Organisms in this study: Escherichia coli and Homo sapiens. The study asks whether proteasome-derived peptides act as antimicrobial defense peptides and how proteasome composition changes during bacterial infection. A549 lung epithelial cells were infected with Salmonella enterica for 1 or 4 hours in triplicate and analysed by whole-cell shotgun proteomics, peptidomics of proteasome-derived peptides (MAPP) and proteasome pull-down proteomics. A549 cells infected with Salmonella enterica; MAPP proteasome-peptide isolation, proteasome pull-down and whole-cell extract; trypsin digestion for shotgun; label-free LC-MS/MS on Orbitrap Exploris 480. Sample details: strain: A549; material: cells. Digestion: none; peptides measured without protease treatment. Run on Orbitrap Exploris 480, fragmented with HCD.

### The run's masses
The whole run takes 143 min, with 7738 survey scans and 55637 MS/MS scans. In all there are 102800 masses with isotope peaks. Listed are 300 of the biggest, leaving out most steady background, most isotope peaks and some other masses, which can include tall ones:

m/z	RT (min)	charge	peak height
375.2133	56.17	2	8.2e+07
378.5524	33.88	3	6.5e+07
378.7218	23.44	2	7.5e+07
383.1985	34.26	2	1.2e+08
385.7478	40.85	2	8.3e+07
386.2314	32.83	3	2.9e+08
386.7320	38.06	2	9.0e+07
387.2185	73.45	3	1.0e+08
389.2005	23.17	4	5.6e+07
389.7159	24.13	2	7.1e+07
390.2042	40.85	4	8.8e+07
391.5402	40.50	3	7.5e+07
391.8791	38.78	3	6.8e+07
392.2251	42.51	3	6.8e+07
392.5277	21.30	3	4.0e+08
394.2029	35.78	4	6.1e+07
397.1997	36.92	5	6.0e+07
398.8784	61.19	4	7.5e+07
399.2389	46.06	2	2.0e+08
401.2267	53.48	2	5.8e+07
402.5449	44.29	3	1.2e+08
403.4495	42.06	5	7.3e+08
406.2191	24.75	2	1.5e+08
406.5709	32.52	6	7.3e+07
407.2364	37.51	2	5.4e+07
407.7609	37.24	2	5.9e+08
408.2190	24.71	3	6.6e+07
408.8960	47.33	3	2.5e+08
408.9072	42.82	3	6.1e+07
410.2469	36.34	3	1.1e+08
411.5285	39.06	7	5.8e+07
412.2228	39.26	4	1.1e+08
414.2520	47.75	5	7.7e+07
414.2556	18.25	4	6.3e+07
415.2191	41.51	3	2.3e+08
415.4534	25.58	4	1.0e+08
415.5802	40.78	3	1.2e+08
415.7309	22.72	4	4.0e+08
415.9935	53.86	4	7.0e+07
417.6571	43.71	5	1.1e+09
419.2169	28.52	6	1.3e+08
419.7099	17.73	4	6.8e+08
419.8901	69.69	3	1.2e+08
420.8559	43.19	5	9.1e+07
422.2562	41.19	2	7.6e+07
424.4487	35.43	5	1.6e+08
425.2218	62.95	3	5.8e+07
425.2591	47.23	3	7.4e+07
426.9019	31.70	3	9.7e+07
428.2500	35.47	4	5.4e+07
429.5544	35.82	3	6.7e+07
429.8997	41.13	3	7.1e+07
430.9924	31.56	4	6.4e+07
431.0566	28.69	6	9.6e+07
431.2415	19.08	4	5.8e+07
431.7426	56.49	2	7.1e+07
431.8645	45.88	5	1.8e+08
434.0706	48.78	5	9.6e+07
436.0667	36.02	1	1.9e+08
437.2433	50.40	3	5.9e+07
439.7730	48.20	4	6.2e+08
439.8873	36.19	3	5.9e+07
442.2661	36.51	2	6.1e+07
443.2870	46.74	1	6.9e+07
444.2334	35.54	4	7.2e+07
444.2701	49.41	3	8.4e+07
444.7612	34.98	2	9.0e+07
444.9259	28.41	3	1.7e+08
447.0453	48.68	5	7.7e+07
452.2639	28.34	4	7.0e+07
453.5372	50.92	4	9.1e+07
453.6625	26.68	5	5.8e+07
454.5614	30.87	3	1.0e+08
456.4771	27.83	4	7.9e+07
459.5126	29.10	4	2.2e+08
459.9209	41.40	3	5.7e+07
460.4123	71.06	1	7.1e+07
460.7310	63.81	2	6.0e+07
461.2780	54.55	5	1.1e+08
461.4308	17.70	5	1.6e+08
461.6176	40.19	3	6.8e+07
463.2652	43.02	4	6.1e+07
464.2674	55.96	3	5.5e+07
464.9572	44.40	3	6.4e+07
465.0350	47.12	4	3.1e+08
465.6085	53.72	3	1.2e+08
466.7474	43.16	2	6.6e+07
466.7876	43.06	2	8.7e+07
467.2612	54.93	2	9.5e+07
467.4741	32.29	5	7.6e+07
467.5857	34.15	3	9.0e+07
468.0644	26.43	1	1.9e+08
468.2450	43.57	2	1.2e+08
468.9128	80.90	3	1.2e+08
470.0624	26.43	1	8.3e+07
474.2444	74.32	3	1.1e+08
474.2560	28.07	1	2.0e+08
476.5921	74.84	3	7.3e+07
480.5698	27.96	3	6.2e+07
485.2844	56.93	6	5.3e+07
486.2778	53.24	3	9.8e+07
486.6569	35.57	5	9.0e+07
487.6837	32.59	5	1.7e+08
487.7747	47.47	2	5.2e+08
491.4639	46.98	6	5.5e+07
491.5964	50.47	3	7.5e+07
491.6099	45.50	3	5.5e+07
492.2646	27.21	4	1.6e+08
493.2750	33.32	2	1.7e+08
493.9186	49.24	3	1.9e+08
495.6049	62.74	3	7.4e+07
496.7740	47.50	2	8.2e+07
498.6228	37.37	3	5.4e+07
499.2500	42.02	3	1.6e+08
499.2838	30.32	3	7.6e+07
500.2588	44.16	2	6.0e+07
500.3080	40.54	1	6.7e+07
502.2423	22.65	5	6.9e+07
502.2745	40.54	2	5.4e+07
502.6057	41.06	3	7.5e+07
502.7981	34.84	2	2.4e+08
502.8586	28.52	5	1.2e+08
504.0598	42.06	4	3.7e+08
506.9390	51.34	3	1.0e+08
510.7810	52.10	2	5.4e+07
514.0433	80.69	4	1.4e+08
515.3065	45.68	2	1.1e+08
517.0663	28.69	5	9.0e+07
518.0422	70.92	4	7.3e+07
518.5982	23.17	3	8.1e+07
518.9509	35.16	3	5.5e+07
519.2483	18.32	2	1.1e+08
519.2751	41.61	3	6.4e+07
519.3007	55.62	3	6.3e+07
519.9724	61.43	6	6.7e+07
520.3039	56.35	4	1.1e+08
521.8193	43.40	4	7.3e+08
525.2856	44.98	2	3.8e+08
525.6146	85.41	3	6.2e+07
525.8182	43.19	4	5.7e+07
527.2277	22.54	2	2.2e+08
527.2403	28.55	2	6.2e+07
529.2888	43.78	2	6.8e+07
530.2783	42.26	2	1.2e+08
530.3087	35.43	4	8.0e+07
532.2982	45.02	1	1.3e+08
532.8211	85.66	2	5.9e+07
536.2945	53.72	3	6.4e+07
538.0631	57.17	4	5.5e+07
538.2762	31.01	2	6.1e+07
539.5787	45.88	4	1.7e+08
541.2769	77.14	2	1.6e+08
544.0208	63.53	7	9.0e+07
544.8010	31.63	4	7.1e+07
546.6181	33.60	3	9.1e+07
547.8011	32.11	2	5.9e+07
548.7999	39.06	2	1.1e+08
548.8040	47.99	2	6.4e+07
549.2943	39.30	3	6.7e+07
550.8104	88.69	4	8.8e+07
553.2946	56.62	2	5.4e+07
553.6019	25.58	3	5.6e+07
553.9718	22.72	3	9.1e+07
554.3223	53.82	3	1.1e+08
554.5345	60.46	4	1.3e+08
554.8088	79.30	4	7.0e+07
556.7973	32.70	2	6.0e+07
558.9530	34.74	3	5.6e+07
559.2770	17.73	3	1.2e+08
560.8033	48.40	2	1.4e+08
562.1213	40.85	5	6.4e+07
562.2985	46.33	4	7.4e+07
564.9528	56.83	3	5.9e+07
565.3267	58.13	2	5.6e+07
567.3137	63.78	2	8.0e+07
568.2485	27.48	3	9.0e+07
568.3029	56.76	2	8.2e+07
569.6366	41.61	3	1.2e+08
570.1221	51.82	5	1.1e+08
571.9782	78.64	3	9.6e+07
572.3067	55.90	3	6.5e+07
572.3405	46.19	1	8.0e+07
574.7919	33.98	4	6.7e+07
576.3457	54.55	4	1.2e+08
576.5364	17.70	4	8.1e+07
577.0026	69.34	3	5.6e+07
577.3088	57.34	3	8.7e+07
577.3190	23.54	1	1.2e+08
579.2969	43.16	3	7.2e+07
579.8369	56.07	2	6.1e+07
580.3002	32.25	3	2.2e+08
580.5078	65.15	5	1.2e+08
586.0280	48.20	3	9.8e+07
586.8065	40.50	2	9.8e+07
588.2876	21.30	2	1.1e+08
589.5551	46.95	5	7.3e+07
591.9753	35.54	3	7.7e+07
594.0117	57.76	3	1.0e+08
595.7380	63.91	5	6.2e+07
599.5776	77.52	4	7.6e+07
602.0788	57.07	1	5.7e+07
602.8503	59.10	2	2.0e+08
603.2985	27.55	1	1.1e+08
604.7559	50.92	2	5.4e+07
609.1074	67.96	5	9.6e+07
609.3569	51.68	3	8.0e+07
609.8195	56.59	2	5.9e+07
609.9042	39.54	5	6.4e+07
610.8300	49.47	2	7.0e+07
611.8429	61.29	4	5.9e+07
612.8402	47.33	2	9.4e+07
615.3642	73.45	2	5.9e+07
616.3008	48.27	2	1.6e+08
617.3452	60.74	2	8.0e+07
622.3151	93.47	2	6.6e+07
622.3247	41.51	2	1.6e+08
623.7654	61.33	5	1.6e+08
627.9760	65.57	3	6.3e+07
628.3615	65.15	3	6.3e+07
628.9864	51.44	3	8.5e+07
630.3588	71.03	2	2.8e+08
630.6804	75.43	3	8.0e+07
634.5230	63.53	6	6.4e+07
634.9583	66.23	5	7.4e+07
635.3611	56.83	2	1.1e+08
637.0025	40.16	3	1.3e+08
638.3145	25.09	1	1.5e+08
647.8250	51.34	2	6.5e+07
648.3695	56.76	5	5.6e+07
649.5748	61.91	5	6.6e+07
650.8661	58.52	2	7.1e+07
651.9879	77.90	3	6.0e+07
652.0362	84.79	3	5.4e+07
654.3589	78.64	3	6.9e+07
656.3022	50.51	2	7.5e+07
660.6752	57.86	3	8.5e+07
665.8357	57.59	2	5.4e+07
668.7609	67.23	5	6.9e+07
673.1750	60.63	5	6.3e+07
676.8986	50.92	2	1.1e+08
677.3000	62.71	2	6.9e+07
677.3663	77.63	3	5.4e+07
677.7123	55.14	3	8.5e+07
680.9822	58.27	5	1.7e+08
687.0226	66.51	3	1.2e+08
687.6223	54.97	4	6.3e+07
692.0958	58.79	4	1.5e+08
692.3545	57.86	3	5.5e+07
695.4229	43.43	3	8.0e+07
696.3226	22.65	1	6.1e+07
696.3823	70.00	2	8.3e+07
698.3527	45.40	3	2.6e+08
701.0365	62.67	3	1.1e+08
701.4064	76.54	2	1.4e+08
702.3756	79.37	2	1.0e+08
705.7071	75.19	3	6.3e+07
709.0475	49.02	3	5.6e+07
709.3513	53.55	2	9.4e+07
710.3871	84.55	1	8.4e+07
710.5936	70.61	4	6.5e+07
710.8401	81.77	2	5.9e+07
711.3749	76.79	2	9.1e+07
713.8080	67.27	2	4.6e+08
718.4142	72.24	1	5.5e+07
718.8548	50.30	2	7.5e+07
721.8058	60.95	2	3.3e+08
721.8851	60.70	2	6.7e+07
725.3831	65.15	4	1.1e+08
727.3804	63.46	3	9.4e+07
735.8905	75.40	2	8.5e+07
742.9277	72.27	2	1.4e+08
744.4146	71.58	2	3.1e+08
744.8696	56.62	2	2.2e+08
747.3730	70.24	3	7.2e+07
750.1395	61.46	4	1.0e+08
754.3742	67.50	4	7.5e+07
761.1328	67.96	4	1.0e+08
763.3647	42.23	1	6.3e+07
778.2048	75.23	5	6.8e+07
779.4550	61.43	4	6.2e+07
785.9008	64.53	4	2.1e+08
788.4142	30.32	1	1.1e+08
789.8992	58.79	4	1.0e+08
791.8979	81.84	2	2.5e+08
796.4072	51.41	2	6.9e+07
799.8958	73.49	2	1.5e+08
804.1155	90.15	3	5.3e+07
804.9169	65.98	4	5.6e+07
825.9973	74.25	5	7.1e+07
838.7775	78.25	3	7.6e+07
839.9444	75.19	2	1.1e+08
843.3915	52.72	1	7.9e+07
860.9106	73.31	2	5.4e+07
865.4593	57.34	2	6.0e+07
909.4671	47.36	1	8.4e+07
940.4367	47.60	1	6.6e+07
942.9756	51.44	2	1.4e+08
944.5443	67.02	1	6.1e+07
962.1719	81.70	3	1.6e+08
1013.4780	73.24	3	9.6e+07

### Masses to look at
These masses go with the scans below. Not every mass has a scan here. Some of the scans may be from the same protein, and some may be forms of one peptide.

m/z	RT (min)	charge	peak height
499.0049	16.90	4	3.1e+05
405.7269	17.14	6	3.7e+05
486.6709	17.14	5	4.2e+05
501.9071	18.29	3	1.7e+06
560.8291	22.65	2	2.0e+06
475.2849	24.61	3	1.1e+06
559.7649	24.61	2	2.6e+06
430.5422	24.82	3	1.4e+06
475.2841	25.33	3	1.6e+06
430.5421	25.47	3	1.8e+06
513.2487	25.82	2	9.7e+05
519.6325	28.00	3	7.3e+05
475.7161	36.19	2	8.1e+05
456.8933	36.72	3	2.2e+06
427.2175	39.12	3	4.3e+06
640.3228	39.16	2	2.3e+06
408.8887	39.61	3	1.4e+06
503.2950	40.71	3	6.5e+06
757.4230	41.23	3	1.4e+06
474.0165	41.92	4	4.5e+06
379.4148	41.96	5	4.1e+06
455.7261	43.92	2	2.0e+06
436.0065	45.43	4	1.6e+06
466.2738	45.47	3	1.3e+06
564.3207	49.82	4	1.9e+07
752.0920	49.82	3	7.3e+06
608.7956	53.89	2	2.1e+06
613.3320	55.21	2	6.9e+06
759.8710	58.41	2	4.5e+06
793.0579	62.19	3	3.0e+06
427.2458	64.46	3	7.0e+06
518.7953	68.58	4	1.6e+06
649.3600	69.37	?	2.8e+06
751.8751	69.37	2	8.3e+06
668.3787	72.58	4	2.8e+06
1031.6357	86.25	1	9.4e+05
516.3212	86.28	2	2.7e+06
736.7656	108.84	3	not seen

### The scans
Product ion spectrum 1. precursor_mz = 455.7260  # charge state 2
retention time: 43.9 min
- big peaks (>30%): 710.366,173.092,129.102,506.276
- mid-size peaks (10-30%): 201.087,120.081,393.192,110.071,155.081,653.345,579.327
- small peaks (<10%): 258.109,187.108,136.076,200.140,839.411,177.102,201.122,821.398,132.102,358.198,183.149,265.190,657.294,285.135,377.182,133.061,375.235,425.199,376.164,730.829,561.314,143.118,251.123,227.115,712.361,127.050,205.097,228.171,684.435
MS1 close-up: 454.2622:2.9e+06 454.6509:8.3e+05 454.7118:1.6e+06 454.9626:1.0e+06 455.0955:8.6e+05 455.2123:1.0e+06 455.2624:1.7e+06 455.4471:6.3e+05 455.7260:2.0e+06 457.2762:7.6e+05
Fragment assignments: 393.192 y3, 506.276 y4, 653.345 y5, 710.366 y6, 839.411 y7, 201.087 b2, 258.109 b3, 376.164 y3-NH3, 821.398 y7-H2O, 173.092 a2, 177.102 int GF-CO, 201.122 int IS, 205.097 int GF, 120.081 imm F
Plausible peptides:
1. AEGFISRM	fairly confident

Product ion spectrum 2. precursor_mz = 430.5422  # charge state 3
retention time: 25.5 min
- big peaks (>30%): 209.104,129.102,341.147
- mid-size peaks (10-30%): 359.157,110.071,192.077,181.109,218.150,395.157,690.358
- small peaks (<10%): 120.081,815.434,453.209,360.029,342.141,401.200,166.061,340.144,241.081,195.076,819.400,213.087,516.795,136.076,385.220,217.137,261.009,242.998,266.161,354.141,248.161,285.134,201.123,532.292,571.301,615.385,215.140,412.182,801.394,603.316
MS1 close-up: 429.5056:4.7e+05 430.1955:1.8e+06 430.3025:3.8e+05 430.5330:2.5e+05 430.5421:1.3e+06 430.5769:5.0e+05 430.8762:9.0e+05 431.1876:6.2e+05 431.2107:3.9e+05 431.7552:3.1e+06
Fragment assignments: 248.161 y2, 385.220 y3, 532.292 y4, 690.358 y6, 819.400 y7, 801.394 y7-H2O, 401.200 y7-H2O^2, 241.081 b2-NH3, 354.141 b4-H2O, 453.209 b5-H2O, 110.071 imm H, 120.081 imm F
Plausible peptides:
1. QEGGVESAFHKT	confident

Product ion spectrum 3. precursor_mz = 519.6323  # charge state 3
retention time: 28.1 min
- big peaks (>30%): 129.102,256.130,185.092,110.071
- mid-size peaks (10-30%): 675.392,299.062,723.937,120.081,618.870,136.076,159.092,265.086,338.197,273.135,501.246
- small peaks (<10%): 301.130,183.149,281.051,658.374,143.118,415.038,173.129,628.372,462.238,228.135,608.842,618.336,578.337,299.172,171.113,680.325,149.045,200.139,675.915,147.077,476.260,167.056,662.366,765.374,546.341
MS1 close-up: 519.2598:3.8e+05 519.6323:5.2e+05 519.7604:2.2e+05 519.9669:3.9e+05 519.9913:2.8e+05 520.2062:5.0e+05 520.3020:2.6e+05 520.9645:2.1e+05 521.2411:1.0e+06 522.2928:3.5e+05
Fragment assignments: 578.337 y5, 675.392 y6, 338.197 y6^2, 608.842 y11^2, 658.374 y12^2, 171.113 b3^2
Plausible peptides:
1. (ac)-AKVAKDLNPGVKKM(ox)	fairly confident

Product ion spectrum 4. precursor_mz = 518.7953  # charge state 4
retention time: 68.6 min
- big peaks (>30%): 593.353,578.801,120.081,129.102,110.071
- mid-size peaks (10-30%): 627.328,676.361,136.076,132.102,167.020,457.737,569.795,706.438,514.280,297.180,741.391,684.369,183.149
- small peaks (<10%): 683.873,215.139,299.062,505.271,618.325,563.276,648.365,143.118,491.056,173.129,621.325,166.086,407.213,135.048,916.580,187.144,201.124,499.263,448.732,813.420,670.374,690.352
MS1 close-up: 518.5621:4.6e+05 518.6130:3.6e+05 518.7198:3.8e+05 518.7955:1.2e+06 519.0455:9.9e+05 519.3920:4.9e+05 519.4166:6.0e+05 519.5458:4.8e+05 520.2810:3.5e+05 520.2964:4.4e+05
Fragment assignments: 132.102 y1, 593.353 y5, 297.180 y5^2, 706.438 y6, 916.580 y8, 563.276 b5, 676.361 b6, 813.420 b7, 407.213 b7^2, 457.737 b8^2, 514.280 b9^2, 578.801 b10^2, 627.328 b11^2, 683.873 b12^2, 448.732 b8-H2O^2, 505.271 b9-H2O^2, 569.795 b10-H2O^2, 618.325 b11-H2O^2, 648.365 a6, 187.144 int TL-CO, 215.139 int TL, 499.263 int FLHT, 110.071 imm H, 120.081 imm F, 684.369 b12^2 iso1
Plausible peptides:
1. RGMAFLHTLEPLIPRHAL	confident

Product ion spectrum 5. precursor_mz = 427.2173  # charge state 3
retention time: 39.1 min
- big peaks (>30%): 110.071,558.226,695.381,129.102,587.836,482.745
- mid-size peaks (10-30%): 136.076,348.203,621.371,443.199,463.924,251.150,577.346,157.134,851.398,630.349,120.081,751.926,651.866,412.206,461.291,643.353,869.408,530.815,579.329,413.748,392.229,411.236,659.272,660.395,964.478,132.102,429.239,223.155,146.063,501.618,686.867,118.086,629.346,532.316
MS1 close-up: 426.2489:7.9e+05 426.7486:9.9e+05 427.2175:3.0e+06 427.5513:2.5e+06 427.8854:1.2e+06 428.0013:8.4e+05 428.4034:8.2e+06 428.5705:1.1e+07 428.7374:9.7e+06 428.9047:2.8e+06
Fragment assignments: 411.236 y4, 621.371 y6, 443.199 b4, 558.226 b5, 659.272 b6, 869.408 b8, 851.398 b8-H2O, 348.203 int PLH, 110.071 imm H
Plausible peptides:
1. NRGDDTPLHLAA	fairly confident

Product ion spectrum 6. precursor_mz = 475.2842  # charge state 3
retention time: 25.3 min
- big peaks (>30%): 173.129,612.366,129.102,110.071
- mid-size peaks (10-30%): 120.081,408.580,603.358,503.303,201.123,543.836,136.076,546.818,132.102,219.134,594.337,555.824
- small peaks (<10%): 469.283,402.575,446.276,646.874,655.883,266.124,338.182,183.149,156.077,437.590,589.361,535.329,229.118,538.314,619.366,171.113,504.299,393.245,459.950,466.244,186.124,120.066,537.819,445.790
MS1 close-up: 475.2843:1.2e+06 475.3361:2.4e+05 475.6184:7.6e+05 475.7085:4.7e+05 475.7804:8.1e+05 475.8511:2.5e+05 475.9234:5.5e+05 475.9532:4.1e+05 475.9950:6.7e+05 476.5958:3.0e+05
Fragment assignments: 132.102 y1, 219.134 y2, 543.836 y9^2, 612.366 y10^2, 408.580 y10^3, 446.276 y11^3, 201.123 b2, 338.182 b3, 466.244 b4, 603.358 b10^2, 646.874 b11^2, 173.129 a2, 469.283 precursor-H2O^3, 229.118 int LD, 266.124 int HQ, 110.071 imm H
Plausible peptides:
1. SLHQVRKKLDSL	fairly confident

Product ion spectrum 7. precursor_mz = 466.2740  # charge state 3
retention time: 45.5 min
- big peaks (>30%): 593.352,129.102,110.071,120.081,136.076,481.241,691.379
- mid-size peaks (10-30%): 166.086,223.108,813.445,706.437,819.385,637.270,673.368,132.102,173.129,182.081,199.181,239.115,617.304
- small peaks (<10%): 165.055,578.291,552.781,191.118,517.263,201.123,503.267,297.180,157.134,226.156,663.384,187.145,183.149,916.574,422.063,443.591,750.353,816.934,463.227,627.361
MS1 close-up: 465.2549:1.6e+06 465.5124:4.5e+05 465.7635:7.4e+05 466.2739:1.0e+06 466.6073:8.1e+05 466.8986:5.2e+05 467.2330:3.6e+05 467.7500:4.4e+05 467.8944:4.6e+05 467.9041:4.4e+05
Compared with scan 4, this peptide measures about 675.35 Da lighter. Shared peaks include scan 4's y1, y5, y5^2, y6 and y8.
Fragment assignments: 132.102 y1, 593.352 y5, 297.180 y5^2, 706.437 y6, 916.574 y8, 239.115 b2, 481.241 b4, 578.291 b5, 691.379 b6, 463.227 b4-H2O, 673.368 b6-H2O, 663.384 a6, 110.071 imm H
Plausible peptides:
1. HTLEPLIPRHAL	confident

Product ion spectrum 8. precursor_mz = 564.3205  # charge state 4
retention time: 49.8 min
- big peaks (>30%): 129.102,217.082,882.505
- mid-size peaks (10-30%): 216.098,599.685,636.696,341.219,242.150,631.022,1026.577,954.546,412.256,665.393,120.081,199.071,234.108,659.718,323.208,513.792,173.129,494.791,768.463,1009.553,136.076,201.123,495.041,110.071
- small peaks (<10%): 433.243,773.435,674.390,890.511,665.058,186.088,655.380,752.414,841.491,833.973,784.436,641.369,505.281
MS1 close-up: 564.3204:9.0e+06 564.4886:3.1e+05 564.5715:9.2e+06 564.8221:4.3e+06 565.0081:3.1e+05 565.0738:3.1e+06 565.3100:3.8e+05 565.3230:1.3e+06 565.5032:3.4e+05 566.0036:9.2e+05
Fragment assignments: 234.108 y2, 242.150 b2, 341.219 b3, 412.256 b4, 655.380 b6, 768.463 b7, 882.505 b8, 890.511 b17^2, 954.546 b18^2, 636.696 b18^3, 674.390 b19^3, 216.098 y2-H2O, 217.082 y2-NH3, 323.208 b3-H2O, 433.243 b8-NH3^2, 173.129 int SL-CO, 186.088 int GQ, 201.123 int SL
Plausible peptides:
1. (ac)-AKVAKDLNPGVKKMSLGQLQS	fairly confident

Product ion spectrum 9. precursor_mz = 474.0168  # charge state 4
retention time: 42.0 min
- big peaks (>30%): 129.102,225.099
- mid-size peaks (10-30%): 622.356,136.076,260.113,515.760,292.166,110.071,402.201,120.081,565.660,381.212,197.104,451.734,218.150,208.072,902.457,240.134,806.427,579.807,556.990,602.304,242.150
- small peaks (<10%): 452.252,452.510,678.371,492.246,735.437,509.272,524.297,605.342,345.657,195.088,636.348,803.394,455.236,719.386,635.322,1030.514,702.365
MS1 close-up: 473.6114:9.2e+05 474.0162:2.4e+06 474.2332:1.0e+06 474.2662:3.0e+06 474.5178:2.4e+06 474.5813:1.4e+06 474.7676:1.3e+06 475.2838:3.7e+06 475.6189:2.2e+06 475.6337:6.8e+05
Fragment assignments: 218.150 y2, 381.212 y3, 509.272 y4, 622.356 y5, 735.437 y6, 556.990 y14^3, 225.099 b2, 345.657 b6^2, 803.394 b7, 402.201 b7^2, 902.457 b8, 451.734 b8^2, 1030.514 b9, 515.760 b9^2, 579.807 b10^2, 636.348 b11^2, 492.246 y4-NH3, 197.104 a2, 195.088 int HG, 242.150 int LQ, 292.166 int YK, 110.071 imm H, 136.076 imm Y
Plausible peptides:
1. SHGHRDIVQKLLQYKA	confident

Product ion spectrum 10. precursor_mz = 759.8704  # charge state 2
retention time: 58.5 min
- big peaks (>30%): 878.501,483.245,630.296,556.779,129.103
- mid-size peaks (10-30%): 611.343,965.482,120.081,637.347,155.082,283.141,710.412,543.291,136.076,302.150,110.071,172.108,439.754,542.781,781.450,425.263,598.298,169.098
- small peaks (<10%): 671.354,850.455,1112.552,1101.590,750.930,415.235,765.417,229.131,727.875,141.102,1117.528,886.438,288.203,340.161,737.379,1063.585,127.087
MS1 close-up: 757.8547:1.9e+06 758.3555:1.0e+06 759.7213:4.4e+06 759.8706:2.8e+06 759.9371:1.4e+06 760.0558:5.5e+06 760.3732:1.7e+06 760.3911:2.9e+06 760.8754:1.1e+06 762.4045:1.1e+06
Fragment assignments: 850.455 b8, 965.482 b9, 483.245 b9^2, 1112.552 b10, 556.779 b10^2, 630.296 b11^2, 727.875 precursor-CH4SO^2, 110.071 imm H, 120.081 imm F
Plausible peptides:
1. (ac)-AAARHSTLDFM(ox)LGA	fairly confident

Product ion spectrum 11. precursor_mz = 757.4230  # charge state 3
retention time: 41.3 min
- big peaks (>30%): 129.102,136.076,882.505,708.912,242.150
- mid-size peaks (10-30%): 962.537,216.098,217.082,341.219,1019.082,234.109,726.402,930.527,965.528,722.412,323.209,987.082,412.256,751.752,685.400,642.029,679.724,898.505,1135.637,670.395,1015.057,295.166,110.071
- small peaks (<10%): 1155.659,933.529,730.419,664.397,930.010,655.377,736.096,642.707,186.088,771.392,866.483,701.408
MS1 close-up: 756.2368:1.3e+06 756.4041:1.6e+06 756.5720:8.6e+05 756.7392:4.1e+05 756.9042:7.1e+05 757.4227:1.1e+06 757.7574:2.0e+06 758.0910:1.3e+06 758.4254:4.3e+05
Against scan 8, this peptide measures about 15.99 Da heavier. Shared peaks include scan 8's b2, b3, b4, b6, b8 and y2. Shifted by that mass, divided by the ion's charge: scan 8's b17^2 to 898.505, b18^2 to 962.537.
Fragment assignments: 234.109 y2, 930.010 y17^2, 965.528 y18^2, 1015.057 y19^2, 242.150 b2, 341.219 b3, 412.256 b4, 655.377 b6, 882.505 b8, 1135.637 b11, 898.505 b17^2, 962.537 b18^2, 1019.082 b19^2, 216.098 y2-H2O, 217.082 y2-NH3, 933.529 y18-CH4SO^2, 323.209 b3-H2O, 736.096 precursor-CH4SO^3, 751.752 precursor-NH3^3, 186.088 int GQ
Plausible peptides:
1. (ac)-AKVAKDLNPGVKKM(ox)SLGQLQS	fairly confident

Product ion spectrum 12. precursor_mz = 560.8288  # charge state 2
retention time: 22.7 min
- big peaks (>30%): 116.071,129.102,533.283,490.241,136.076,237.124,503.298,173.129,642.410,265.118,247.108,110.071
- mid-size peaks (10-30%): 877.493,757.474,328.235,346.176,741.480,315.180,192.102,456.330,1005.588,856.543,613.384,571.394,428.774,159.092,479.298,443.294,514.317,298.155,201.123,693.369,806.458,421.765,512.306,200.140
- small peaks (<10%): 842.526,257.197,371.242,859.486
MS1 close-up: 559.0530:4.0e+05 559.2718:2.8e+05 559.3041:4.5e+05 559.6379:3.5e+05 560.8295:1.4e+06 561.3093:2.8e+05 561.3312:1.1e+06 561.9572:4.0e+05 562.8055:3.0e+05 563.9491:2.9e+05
Fragment assignments: 116.071 y1, 443.294 y4, 571.394 y5, 757.474 y6, 856.543 y7, 428.774 y7^2, 479.298 y8^2, 265.118 b2, 806.458 b6, 877.493 b7, 1005.588 b8, 503.298 b8^2, 247.108 b2-H2O, 346.176 b3-H2O, 859.486 b7-H2O, 237.124 a2, 173.129 int TV-CO, 200.140 int KA, 201.123 int TV, 257.197 int KK, 315.180 int WK, 328.235 int KKA, 456.330 int KKAK, 514.317 int WKKA, 136.076 imm Y, 159.092 imm W
Plausible peptides:
1. YTVWKKAKP	confident

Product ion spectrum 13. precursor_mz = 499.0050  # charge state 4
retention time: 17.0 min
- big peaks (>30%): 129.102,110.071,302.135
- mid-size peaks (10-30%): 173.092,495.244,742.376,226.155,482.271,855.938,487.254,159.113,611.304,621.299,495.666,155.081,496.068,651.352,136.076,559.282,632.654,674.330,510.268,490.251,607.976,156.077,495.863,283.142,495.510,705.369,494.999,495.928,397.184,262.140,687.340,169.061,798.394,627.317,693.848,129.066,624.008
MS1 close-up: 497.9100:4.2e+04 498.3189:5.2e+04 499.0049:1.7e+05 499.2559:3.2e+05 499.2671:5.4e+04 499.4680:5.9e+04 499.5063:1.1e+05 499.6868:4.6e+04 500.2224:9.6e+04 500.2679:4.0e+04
Fragment assignments: 302.135 y3, 687.340 y6, 693.848 y12^2, 742.376 y13^2, 855.938 y16^2, 632.654 y18^3, 155.081 b2, 283.142 b3, 397.184 b5, 510.268 b6, 482.271 a6
Plausible peptides:
1. PGQGGLPKEEGKQQEKPEG	confident

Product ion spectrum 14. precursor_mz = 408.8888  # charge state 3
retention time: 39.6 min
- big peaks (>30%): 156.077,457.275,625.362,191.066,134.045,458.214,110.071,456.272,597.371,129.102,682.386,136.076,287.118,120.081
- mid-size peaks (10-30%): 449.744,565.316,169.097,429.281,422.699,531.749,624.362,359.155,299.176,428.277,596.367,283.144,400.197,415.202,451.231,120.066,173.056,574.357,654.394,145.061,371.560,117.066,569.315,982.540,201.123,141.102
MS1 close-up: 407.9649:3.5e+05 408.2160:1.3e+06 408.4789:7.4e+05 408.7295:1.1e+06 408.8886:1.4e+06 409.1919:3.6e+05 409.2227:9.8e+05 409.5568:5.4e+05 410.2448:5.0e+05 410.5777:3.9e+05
Fragment assignments: 156.077 y1, 287.118 y2, 400.197 y3, 569.315 y10^2, 145.061 b2, 415.202 b4, 117.066 a2, 110.071 imm H
Plausible peptides:
1. SGNRPLTVIMH	confident

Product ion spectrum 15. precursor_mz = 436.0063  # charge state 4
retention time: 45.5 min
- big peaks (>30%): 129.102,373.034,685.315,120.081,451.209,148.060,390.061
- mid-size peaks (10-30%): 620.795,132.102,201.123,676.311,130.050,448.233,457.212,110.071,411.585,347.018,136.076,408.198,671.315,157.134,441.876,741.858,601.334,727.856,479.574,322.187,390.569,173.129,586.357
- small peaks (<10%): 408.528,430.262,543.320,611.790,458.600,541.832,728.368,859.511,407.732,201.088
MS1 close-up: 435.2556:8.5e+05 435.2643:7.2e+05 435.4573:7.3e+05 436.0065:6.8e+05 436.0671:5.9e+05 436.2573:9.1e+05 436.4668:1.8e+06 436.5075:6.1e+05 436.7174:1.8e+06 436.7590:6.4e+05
Fragment assignments: 132.102 y1, 859.511 y8, 430.262 y8^2, 601.334 y11^2, 543.320 y15^3, 201.123 y2-H2O
Plausible peptides:
1. (ac)-AKVAKDLNPGVKKMSL	fairly confident

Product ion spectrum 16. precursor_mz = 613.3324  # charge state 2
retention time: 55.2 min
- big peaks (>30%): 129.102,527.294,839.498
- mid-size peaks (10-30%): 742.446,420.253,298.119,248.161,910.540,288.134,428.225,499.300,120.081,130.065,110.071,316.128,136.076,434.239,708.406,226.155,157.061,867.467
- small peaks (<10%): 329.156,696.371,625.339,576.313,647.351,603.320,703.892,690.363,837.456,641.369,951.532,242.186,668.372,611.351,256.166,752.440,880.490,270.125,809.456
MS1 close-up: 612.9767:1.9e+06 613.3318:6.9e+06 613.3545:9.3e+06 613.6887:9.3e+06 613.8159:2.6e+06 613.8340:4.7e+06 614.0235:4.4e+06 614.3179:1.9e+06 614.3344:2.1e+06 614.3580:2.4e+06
Fragment assignments: 742.446 y7, 839.498 y8, 420.253 y8^2, 910.540 y9, 316.128 b2, 242.186 y2-H2O, 298.119 b2-H2O, 288.134 a2, 611.351 int PGVTQK
Plausible peptides:
1. EWAPPGVTQKL	fairly confident

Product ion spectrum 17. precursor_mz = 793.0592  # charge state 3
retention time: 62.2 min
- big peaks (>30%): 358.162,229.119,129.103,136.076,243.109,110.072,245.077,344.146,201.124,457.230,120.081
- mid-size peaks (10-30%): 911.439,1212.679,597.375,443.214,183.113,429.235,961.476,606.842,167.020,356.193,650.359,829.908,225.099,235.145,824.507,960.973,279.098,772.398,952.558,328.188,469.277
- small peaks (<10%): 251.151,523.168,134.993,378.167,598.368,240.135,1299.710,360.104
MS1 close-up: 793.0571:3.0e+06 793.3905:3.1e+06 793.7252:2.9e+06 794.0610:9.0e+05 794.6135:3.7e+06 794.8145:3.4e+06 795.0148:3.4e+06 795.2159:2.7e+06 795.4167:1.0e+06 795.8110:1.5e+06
Fragment assignments: 243.109 y2, 356.193 y3, 469.277 y4, 235.145 y4^2, 597.375 y5, 824.507 y7, 952.558 y8, 1212.679 y10, 606.842 y10^2, 1299.710 y11, 650.359 y11^2, 772.398 y13^2, 829.908 y14^2, 911.439 y15^2, 960.973 y16^2, 229.119 b2, 358.162 b3, 457.230 b4, 225.099 y2-H2O, 201.124 a2, 429.235 a4, 245.077 int DE, 251.151 int LH, 279.098 int YD, 328.188 int EVV, 344.146 int DEV, 360.104 int DED, 378.167 int VYD, 443.214 int DEVV, 523.168 int YDED, 110.072 imm H, 136.076 imm Y, 961.476 y16^2 iso1
Plausible peptides:
1. IDEVVYDEDSPYQNIKILHS	confident

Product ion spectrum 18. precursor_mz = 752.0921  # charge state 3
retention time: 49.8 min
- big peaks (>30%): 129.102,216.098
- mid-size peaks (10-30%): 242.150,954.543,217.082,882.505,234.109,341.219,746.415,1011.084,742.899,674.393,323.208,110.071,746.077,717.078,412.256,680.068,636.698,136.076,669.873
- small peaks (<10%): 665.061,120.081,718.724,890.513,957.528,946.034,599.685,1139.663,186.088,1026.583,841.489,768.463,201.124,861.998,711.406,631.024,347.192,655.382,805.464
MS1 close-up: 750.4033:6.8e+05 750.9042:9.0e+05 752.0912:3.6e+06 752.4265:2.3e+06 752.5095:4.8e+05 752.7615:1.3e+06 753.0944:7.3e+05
Same neutral mass as scan 8, at another charge and at about the same time. Recurring here: scan 8's b3, b4, b6, b7, b8, b17^2, b18^2 and y2.
Fragment assignments: 234.109 y2, 347.192 y3, 957.528 y18^2, 242.150 b2, 341.219 b3, 412.256 b4, 655.382 b6, 768.463 b7, 882.505 b8, 805.464 b15^2, 861.998 b16^2, 890.513 b17^2, 954.543 b18^2, 1011.084 b19^2, 216.098 y2-H2O, 217.082 y2-NH3, 323.208 b3-H2O, 946.034 b18-NH3^2, 746.415 precursor-NH3^3, 186.088 int GQ, 201.124 int SL
Plausible peptides:
1. (ac)-AKVAKDLNPGVKKMSLGQLQS	confident

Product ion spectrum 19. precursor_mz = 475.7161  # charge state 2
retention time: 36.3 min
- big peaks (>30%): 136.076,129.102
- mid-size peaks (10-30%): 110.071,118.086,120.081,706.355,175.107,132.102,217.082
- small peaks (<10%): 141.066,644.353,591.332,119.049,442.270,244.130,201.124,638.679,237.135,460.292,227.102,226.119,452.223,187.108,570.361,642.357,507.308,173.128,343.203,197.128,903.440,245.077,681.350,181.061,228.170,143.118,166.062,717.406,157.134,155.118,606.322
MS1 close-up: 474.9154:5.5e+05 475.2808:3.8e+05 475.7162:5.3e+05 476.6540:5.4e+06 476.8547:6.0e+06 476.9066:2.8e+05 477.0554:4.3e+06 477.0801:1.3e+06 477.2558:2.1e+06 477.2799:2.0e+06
Fragment assignments: 132.102 y1, 460.292 y4, 591.332 y5, 706.355 y6, 245.077 b2, 217.082 a2
Plausible peptides:
1. DEDMTARI	fairly confident

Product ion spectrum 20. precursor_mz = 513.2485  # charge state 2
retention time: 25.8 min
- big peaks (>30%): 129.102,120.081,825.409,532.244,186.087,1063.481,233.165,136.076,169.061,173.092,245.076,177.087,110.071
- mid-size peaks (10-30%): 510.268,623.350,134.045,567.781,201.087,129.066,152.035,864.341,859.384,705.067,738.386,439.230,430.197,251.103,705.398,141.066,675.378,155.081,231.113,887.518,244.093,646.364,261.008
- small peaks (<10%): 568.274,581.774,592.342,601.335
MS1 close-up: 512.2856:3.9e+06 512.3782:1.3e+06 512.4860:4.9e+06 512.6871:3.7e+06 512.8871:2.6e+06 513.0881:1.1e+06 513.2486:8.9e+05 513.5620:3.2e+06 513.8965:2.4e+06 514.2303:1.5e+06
Fragment assignments: 439.230 y3, 510.268 y4, 623.350 y5, 825.409 y7, 201.087 b2, 173.092 a2, 136.076 imm Y
Plausible peptides:
1. AESDLAYTR	confident

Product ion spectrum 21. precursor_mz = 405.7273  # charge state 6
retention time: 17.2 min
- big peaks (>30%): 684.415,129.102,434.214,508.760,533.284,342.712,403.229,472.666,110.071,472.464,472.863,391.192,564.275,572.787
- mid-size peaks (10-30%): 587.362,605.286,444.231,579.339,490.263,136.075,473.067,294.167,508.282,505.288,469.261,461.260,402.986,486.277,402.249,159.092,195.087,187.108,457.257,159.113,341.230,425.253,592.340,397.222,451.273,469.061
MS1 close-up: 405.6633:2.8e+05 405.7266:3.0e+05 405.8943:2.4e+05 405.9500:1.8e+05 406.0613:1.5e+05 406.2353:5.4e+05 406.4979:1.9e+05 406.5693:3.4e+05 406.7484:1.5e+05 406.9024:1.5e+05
Fragment assignments: 391.192 y3, 490.263 y4, 605.286 y5, 444.231 y8^2, 508.282 y9^2, 579.339 y15^3, 110.071 imm H, 159.092 imm W
Plausible peptides:
1. AGHNKWSKVRHIKGPKDVERS	fairly confident

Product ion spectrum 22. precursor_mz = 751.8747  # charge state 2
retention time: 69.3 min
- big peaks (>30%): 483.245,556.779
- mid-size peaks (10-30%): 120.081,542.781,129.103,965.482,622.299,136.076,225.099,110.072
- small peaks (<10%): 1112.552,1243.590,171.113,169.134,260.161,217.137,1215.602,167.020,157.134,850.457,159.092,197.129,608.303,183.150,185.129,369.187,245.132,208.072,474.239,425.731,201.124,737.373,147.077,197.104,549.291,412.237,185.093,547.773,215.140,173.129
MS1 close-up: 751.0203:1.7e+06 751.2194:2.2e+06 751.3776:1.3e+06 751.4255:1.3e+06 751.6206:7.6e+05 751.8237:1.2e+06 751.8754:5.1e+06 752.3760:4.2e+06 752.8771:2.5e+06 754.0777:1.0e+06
Against scan 10, this peptide measures about 15.99 Da lighter. Shared peaks include that scan's b8, b9, b9^2, b10 and b10^2. Shifted by that mass, divided by the ion's charge: scan 10's b11^2 to 622.299.
Fragment assignments: 147.077 y2, 260.161 y3, 185.093 b2, 549.291 b5, 737.373 b7, 369.187 b7^2, 850.457 b8, 425.731 b8^2, 965.482 b9, 483.245 b9^2, 1112.552 b10, 556.779 b10^2, 1243.590 b11, 622.299 b11^2, 474.239 b9-H2O^2, 547.773 b10-H2O^2, 1215.602 a11, 171.113 int LG, 197.104 int HS-CO, 197.129 int TL-H2O, 215.140 int TL, 217.137 int ML-CO, 225.099 int HS, 245.132 int ML, 110.072 imm H, 120.081 imm F
Plausible peptides:
1. (ac)-AAARHSTLDFMLGA	confident

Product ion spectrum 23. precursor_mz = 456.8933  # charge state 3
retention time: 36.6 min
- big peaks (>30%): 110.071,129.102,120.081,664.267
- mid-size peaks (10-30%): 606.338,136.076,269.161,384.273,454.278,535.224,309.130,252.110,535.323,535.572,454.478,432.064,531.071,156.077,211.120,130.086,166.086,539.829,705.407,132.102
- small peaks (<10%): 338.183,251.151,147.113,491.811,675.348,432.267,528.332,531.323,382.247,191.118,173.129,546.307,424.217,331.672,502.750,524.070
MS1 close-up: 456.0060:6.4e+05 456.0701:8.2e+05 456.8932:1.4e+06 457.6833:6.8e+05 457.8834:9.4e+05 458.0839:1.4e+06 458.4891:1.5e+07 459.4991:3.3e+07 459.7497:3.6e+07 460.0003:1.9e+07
Fragment assignments: 132.102 y1, 269.161 y2, 382.247 y3, 606.338 y5, 705.407 y6, 252.110 b2, 309.130 b3, 535.224 b5, 664.267 b6, 251.151 y2-H2O, 338.183 int SHL, 110.071 imm H
Plausible peptides:
1. HNGPEEVSHLHL	confident

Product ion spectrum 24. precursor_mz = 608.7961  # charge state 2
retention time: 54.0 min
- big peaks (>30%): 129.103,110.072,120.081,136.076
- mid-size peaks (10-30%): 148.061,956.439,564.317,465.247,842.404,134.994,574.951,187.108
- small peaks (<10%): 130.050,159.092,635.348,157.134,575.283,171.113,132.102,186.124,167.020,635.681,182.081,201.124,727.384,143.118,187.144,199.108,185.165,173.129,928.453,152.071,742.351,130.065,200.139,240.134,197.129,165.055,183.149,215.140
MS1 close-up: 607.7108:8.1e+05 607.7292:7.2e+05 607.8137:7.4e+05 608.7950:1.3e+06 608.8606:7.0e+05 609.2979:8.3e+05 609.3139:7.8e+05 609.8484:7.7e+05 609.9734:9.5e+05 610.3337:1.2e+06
Fragment assignments: 148.061 y1, 465.247 b4, 564.317 b5, 727.384 b6, 842.404 b7, 956.439 b8, 130.050 y1-H2O, 187.108 a2, 928.453 a8, 110.072 imm H, 136.076 imm Y
Plausible peptides:
1. DVIHVYDNIE	fairly confident

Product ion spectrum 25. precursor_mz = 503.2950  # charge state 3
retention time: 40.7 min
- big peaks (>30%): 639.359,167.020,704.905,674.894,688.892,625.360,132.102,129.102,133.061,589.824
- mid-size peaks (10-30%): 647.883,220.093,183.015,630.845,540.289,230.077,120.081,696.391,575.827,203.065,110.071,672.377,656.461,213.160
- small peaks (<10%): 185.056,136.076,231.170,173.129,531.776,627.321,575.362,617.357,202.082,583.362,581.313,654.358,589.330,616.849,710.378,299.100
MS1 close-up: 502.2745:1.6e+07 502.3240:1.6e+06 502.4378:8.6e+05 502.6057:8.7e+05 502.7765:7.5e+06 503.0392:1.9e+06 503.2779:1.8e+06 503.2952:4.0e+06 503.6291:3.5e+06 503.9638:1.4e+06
Fragment assignments: 132.102 y1, 231.170 y2, 583.362 y10^2, 647.883 y11^2, 704.905 y12^2, 627.321 b5, 540.289 b9^2, 589.824 b10^2, 639.359 b11^2, 688.892 b12^2, 213.160 y2-H2O, 696.391 y12-NH3^2, 531.776 b9-NH3^2, 581.313 b10-NH3^2, 630.845 b11-NH3^2
Plausible peptides:
1. VNERQPQARVVVL	confident

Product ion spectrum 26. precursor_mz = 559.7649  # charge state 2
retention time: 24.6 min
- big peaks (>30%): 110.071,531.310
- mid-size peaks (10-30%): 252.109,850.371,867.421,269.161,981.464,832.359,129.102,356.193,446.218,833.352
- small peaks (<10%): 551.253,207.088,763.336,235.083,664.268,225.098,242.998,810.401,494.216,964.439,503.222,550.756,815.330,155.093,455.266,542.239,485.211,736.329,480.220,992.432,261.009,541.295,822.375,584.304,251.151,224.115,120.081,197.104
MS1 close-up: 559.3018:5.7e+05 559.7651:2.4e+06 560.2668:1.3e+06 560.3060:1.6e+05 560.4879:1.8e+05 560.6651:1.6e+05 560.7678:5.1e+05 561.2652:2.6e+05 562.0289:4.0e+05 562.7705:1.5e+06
Compared with scan 23, this peptide measures about 250.14 Da lighter. Shared peaks include scan 23's b2, b6 and y2. Shifted by that mass: scan 23's y5 to 356.193 (y3 here), y6 to 455.266 (y4 here).
Fragment assignments: 269.161 y2, 356.193 y3, 455.266 y4, 584.304 y5, 810.401 y7, 867.421 y8, 981.464 y9, 252.109 b2, 664.268 b6, 763.336 b7, 850.371 b8, 494.216 b9^2, 251.151 y2-H2O, 964.439 y9-NH3, 235.083 b2-NH3, 832.359 b8-H2O, 485.211 b9-H2O^2, 224.115 a2, 822.375 a8, 550.756 precursor-H2O^2, 551.253 precursor-NH3^2, 197.104 int SH-CO, 207.088 int SH-H2O, 225.098 int SH, 110.071 imm H
Plausible peptides:
1. HNGPEEVSHL	confident

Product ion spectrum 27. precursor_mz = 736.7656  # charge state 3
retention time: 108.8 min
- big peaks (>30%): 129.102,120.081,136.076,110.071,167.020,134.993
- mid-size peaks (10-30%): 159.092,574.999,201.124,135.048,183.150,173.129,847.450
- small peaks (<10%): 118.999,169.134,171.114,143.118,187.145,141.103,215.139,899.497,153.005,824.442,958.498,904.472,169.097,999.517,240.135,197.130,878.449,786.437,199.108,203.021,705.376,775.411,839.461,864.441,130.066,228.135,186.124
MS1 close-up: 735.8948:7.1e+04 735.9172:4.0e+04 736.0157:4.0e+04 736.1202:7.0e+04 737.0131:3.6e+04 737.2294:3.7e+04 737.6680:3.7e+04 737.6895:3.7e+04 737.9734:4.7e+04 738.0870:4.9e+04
Fragment assignments: none made
Plausible peptides: no confident match

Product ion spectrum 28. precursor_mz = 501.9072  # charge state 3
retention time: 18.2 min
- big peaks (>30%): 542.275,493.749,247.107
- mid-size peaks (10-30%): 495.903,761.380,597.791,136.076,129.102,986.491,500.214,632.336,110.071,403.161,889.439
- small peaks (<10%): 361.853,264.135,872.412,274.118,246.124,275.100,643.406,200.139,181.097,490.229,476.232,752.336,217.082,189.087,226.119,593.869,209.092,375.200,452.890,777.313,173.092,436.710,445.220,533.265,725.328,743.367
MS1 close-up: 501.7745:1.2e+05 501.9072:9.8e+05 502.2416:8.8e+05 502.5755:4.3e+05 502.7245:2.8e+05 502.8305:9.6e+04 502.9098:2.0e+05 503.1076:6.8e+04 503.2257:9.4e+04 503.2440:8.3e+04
Fragment assignments: 375.200 y3, 632.336 y5, 761.380 y6, 889.439 y7, 445.220 y7^2, 986.491 y8, 493.749 y8^2, 542.275 y9^2, 361.853 y9^3, 743.367 y6-H2O, 872.412 y7-NH3, 436.710 y7-NH3^2, 533.265 y9-H2O^2, 597.791 y10-H2O^2, 274.118 b2-H2O, 275.100 b2-NH3, 403.161 b3-H2O, 500.214 b4-H2O, 725.328 b6-H2O, 264.135 a2, 495.903 precursor-H2O^3, 226.119 int PQ, 136.076 imm Y
Plausible peptides:
1. QYEPPQEEKRAE	confident

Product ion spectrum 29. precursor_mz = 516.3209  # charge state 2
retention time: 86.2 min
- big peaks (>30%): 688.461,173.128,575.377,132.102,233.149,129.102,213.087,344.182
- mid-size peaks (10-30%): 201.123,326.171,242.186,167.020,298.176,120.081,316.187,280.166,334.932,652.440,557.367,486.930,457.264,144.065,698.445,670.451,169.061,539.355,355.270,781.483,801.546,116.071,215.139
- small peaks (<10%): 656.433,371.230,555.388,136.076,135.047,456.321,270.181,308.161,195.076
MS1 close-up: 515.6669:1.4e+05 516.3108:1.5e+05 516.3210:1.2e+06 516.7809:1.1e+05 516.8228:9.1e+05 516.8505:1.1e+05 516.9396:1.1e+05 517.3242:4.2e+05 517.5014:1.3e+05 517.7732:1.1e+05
Fragment assignments: 132.102 y1, 233.149 y2, 575.377 y5, 688.461 y6, 801.546 y7, 144.065 b1, 344.182 b3, 457.264 b4, 698.445 b6, 215.139 y2-H2O, 557.367 y5-H2O, 670.451 y6-H2O, 213.087 b2-H2O, 326.171 b3-H2O, 781.483 b7-H2O, 116.071 a1, 316.187 a3, 173.128 int SI-CO, 201.123 int SI, 242.186 int IK, 355.270 int IIK, 456.321 int IKLT
Plausible peptides:
1. (ac)-TSIIKLTTL	confident

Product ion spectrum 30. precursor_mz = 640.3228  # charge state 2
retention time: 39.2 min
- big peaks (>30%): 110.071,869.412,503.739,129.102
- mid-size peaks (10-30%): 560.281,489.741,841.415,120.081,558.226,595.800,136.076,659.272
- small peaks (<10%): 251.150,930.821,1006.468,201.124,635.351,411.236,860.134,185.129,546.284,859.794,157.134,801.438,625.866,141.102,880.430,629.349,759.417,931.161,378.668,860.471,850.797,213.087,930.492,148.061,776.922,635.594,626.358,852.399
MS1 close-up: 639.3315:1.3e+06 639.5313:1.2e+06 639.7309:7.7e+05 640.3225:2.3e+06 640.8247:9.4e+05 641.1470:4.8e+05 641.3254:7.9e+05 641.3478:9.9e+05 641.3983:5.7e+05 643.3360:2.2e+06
Same neutral mass as scan 5, in a different charge state and at about the same time. The peaks in common include scan 5's b5, b6, b8 and y4.
Fragment assignments: 411.236 y4, 558.226 b5, 659.272 b6, 378.668 b7^2, 869.412 b8, 1006.468 b9, 503.739 b9^2, 560.281 b10^2, 595.800 b11^2, 841.415 a8, 157.134 int LA-CO, 185.129 int LA, 251.150 int LH, 110.071 imm H
Plausible peptides:
1. NRGDDTPLHLAA	confident

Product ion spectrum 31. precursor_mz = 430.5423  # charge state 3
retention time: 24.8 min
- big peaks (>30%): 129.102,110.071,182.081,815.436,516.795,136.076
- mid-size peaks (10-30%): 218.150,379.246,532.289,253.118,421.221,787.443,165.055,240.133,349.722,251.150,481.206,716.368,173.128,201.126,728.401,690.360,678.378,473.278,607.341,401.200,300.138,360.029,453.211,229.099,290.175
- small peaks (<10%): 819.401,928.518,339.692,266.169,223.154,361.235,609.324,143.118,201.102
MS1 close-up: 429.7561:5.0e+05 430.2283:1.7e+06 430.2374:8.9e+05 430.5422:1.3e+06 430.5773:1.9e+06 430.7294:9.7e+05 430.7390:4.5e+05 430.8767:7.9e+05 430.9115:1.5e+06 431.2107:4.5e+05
The same precursor as scan 2. The peaks in common include scan 2's y4, y6 and y7.
Fragment assignments: 532.289 y4, 690.360 y6, 819.401 y7, 401.200 y7-H2O^2, 453.211 b5-H2O, 110.071 imm H
Plausible peptides:
1. QEGGVESAFHKT	fairly confident

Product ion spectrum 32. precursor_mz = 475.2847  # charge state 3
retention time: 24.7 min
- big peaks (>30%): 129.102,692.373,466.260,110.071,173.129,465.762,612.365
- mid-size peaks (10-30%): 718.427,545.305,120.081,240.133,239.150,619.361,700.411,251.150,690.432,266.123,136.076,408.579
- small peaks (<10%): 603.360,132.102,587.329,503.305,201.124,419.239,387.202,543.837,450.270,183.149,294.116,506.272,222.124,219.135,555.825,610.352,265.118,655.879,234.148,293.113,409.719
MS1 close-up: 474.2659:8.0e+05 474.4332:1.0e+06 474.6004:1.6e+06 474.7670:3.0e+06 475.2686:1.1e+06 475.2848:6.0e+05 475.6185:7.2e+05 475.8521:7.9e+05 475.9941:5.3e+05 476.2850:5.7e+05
Same precursor as scan 6. Recurring here: that scan's b2, b10^2, y1, y2, y9^2, y10^2 and y10^3.
Fragment assignments: 132.102 y1, 219.135 y2, 543.837 y9^2, 612.365 y10^2, 408.579 y10^3, 201.124 b2, 603.360 b10^2, 173.129 a2, 110.071 imm H
Plausible peptides:
1. SLHQVRKKLDSL	fairly confident

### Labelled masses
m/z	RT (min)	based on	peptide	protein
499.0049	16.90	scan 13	PGQGGLPKEEGKQQEKPEG	LMCD1
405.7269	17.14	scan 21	AGHNKWSKVRHIKGPKDVERS	TACO1
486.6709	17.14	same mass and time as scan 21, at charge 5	AGHNKWSKVRHIKGPKDVERS	TACO1
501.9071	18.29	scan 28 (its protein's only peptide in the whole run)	QYEPPQEEKRAE	MYCBP (rests on one peptide)
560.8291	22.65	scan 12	YTVWKKAKP	SMS
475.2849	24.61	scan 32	SLHQVRKKLDSL	TACO1
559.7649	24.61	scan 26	HNGPEEVSHL	CAPG
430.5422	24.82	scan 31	QEGGVESAFHKT	CAPG
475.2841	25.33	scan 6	SLHQVRKKLDSL	TACO1
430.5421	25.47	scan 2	QEGGVESAFHKT	CAPG
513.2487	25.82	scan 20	AESDLAYTR	SMS
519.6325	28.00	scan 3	(ac)-AKVAKDLNPGVKKM(ox)	LMCD1
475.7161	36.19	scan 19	DEDMTARI	ILK
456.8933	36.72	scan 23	HNGPEEVSHLHL	CAPG
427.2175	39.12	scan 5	NRGDDTPLHLAA	ILK
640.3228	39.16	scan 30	NRGDDTPLHLAA	ILK
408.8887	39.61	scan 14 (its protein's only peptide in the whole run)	SGNRPLTVIMH	PDE4D (rests on one peptide)
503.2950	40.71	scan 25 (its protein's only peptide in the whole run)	VNERQPQARVVVL	PAFAH1B3 (rests on one peptide)
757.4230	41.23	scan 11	(ac)-AKVAKDLNPGVKKM(ox)SLGQLQS	LMCD1
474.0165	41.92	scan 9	SHGHRDIVQKLLQYKA	ILK
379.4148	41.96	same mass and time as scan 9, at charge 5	SHGHRDIVQKLLQYKA	ILK
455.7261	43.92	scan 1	AEGFISRM	CAPG
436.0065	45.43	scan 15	(ac)-AKVAKDLNPGVKKMSL	LMCD1
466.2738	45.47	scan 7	HTLEPLIPRHAL	ILK
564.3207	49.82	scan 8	(ac)-AKVAKDLNPGVKKMSLGQLQS	LMCD1
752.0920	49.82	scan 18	(ac)-AKVAKDLNPGVKKMSLGQLQS	LMCD1
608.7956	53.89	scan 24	DVIHVYDNIE	TACO1
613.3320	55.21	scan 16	EWAPPGVTQKL	LMCD1
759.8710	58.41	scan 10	(ac)-AAARHSTLDFM(ox)LGA	SMS
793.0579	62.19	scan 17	IDEVVYDEDSPYQNIKILHS	SMS
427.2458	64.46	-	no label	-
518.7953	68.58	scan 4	RGMAFLHTLEPLIPRHAL	ILK
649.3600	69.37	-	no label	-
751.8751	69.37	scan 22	(ac)-AAARHSTLDFMLGA	SMS
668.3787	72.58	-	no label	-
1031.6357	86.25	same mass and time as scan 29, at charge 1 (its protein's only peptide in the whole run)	(ac)-TSIIKLTTL	CPSF2 (rests on one peptide)
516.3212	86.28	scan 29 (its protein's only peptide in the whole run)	(ac)-TSIIKLTTL	CPSF2 (rests on one peptide)
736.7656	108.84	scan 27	no label	-

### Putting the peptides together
- Scans 1, 2, 23, 26 and 31: 4 peptides of Macrophage-capping protein (CAPG, P40121). These scans cover residues 52-63, 117-128 and 313-320 of its 348 residues.
- Scans 3, 8, 11, 13, 15, 16 and 18: 5 peptides of LIM and cysteine-rich domains protein 1 (LMCD1, Q9NZU5). These scans cover residues 2-22, 119-129 and 202-220 of its 365 residues.
- Scans 4, 5, 7, 9, 19 and 30: 5 peptides of Scaffold protein ILK (ILK, Q13418). These scans cover residues 64-91, 303-320 and 328-335 of its 452 residues.
- Scans 6, 21, 24 and 32: 3 peptides of Translational activator of cytochrome c oxidase 1 (TACO1, Q9BSH4). These scans cover residues 58-78, 238-249 and 288-297 of its 297 residues.
- Scans 10, 12, 17, 20 and 22: 4 peptides of Spermine synthase (SMS, P52788). These scans cover residues 2-15, 136-155, 171-179 and 358-366 of its 366 residues.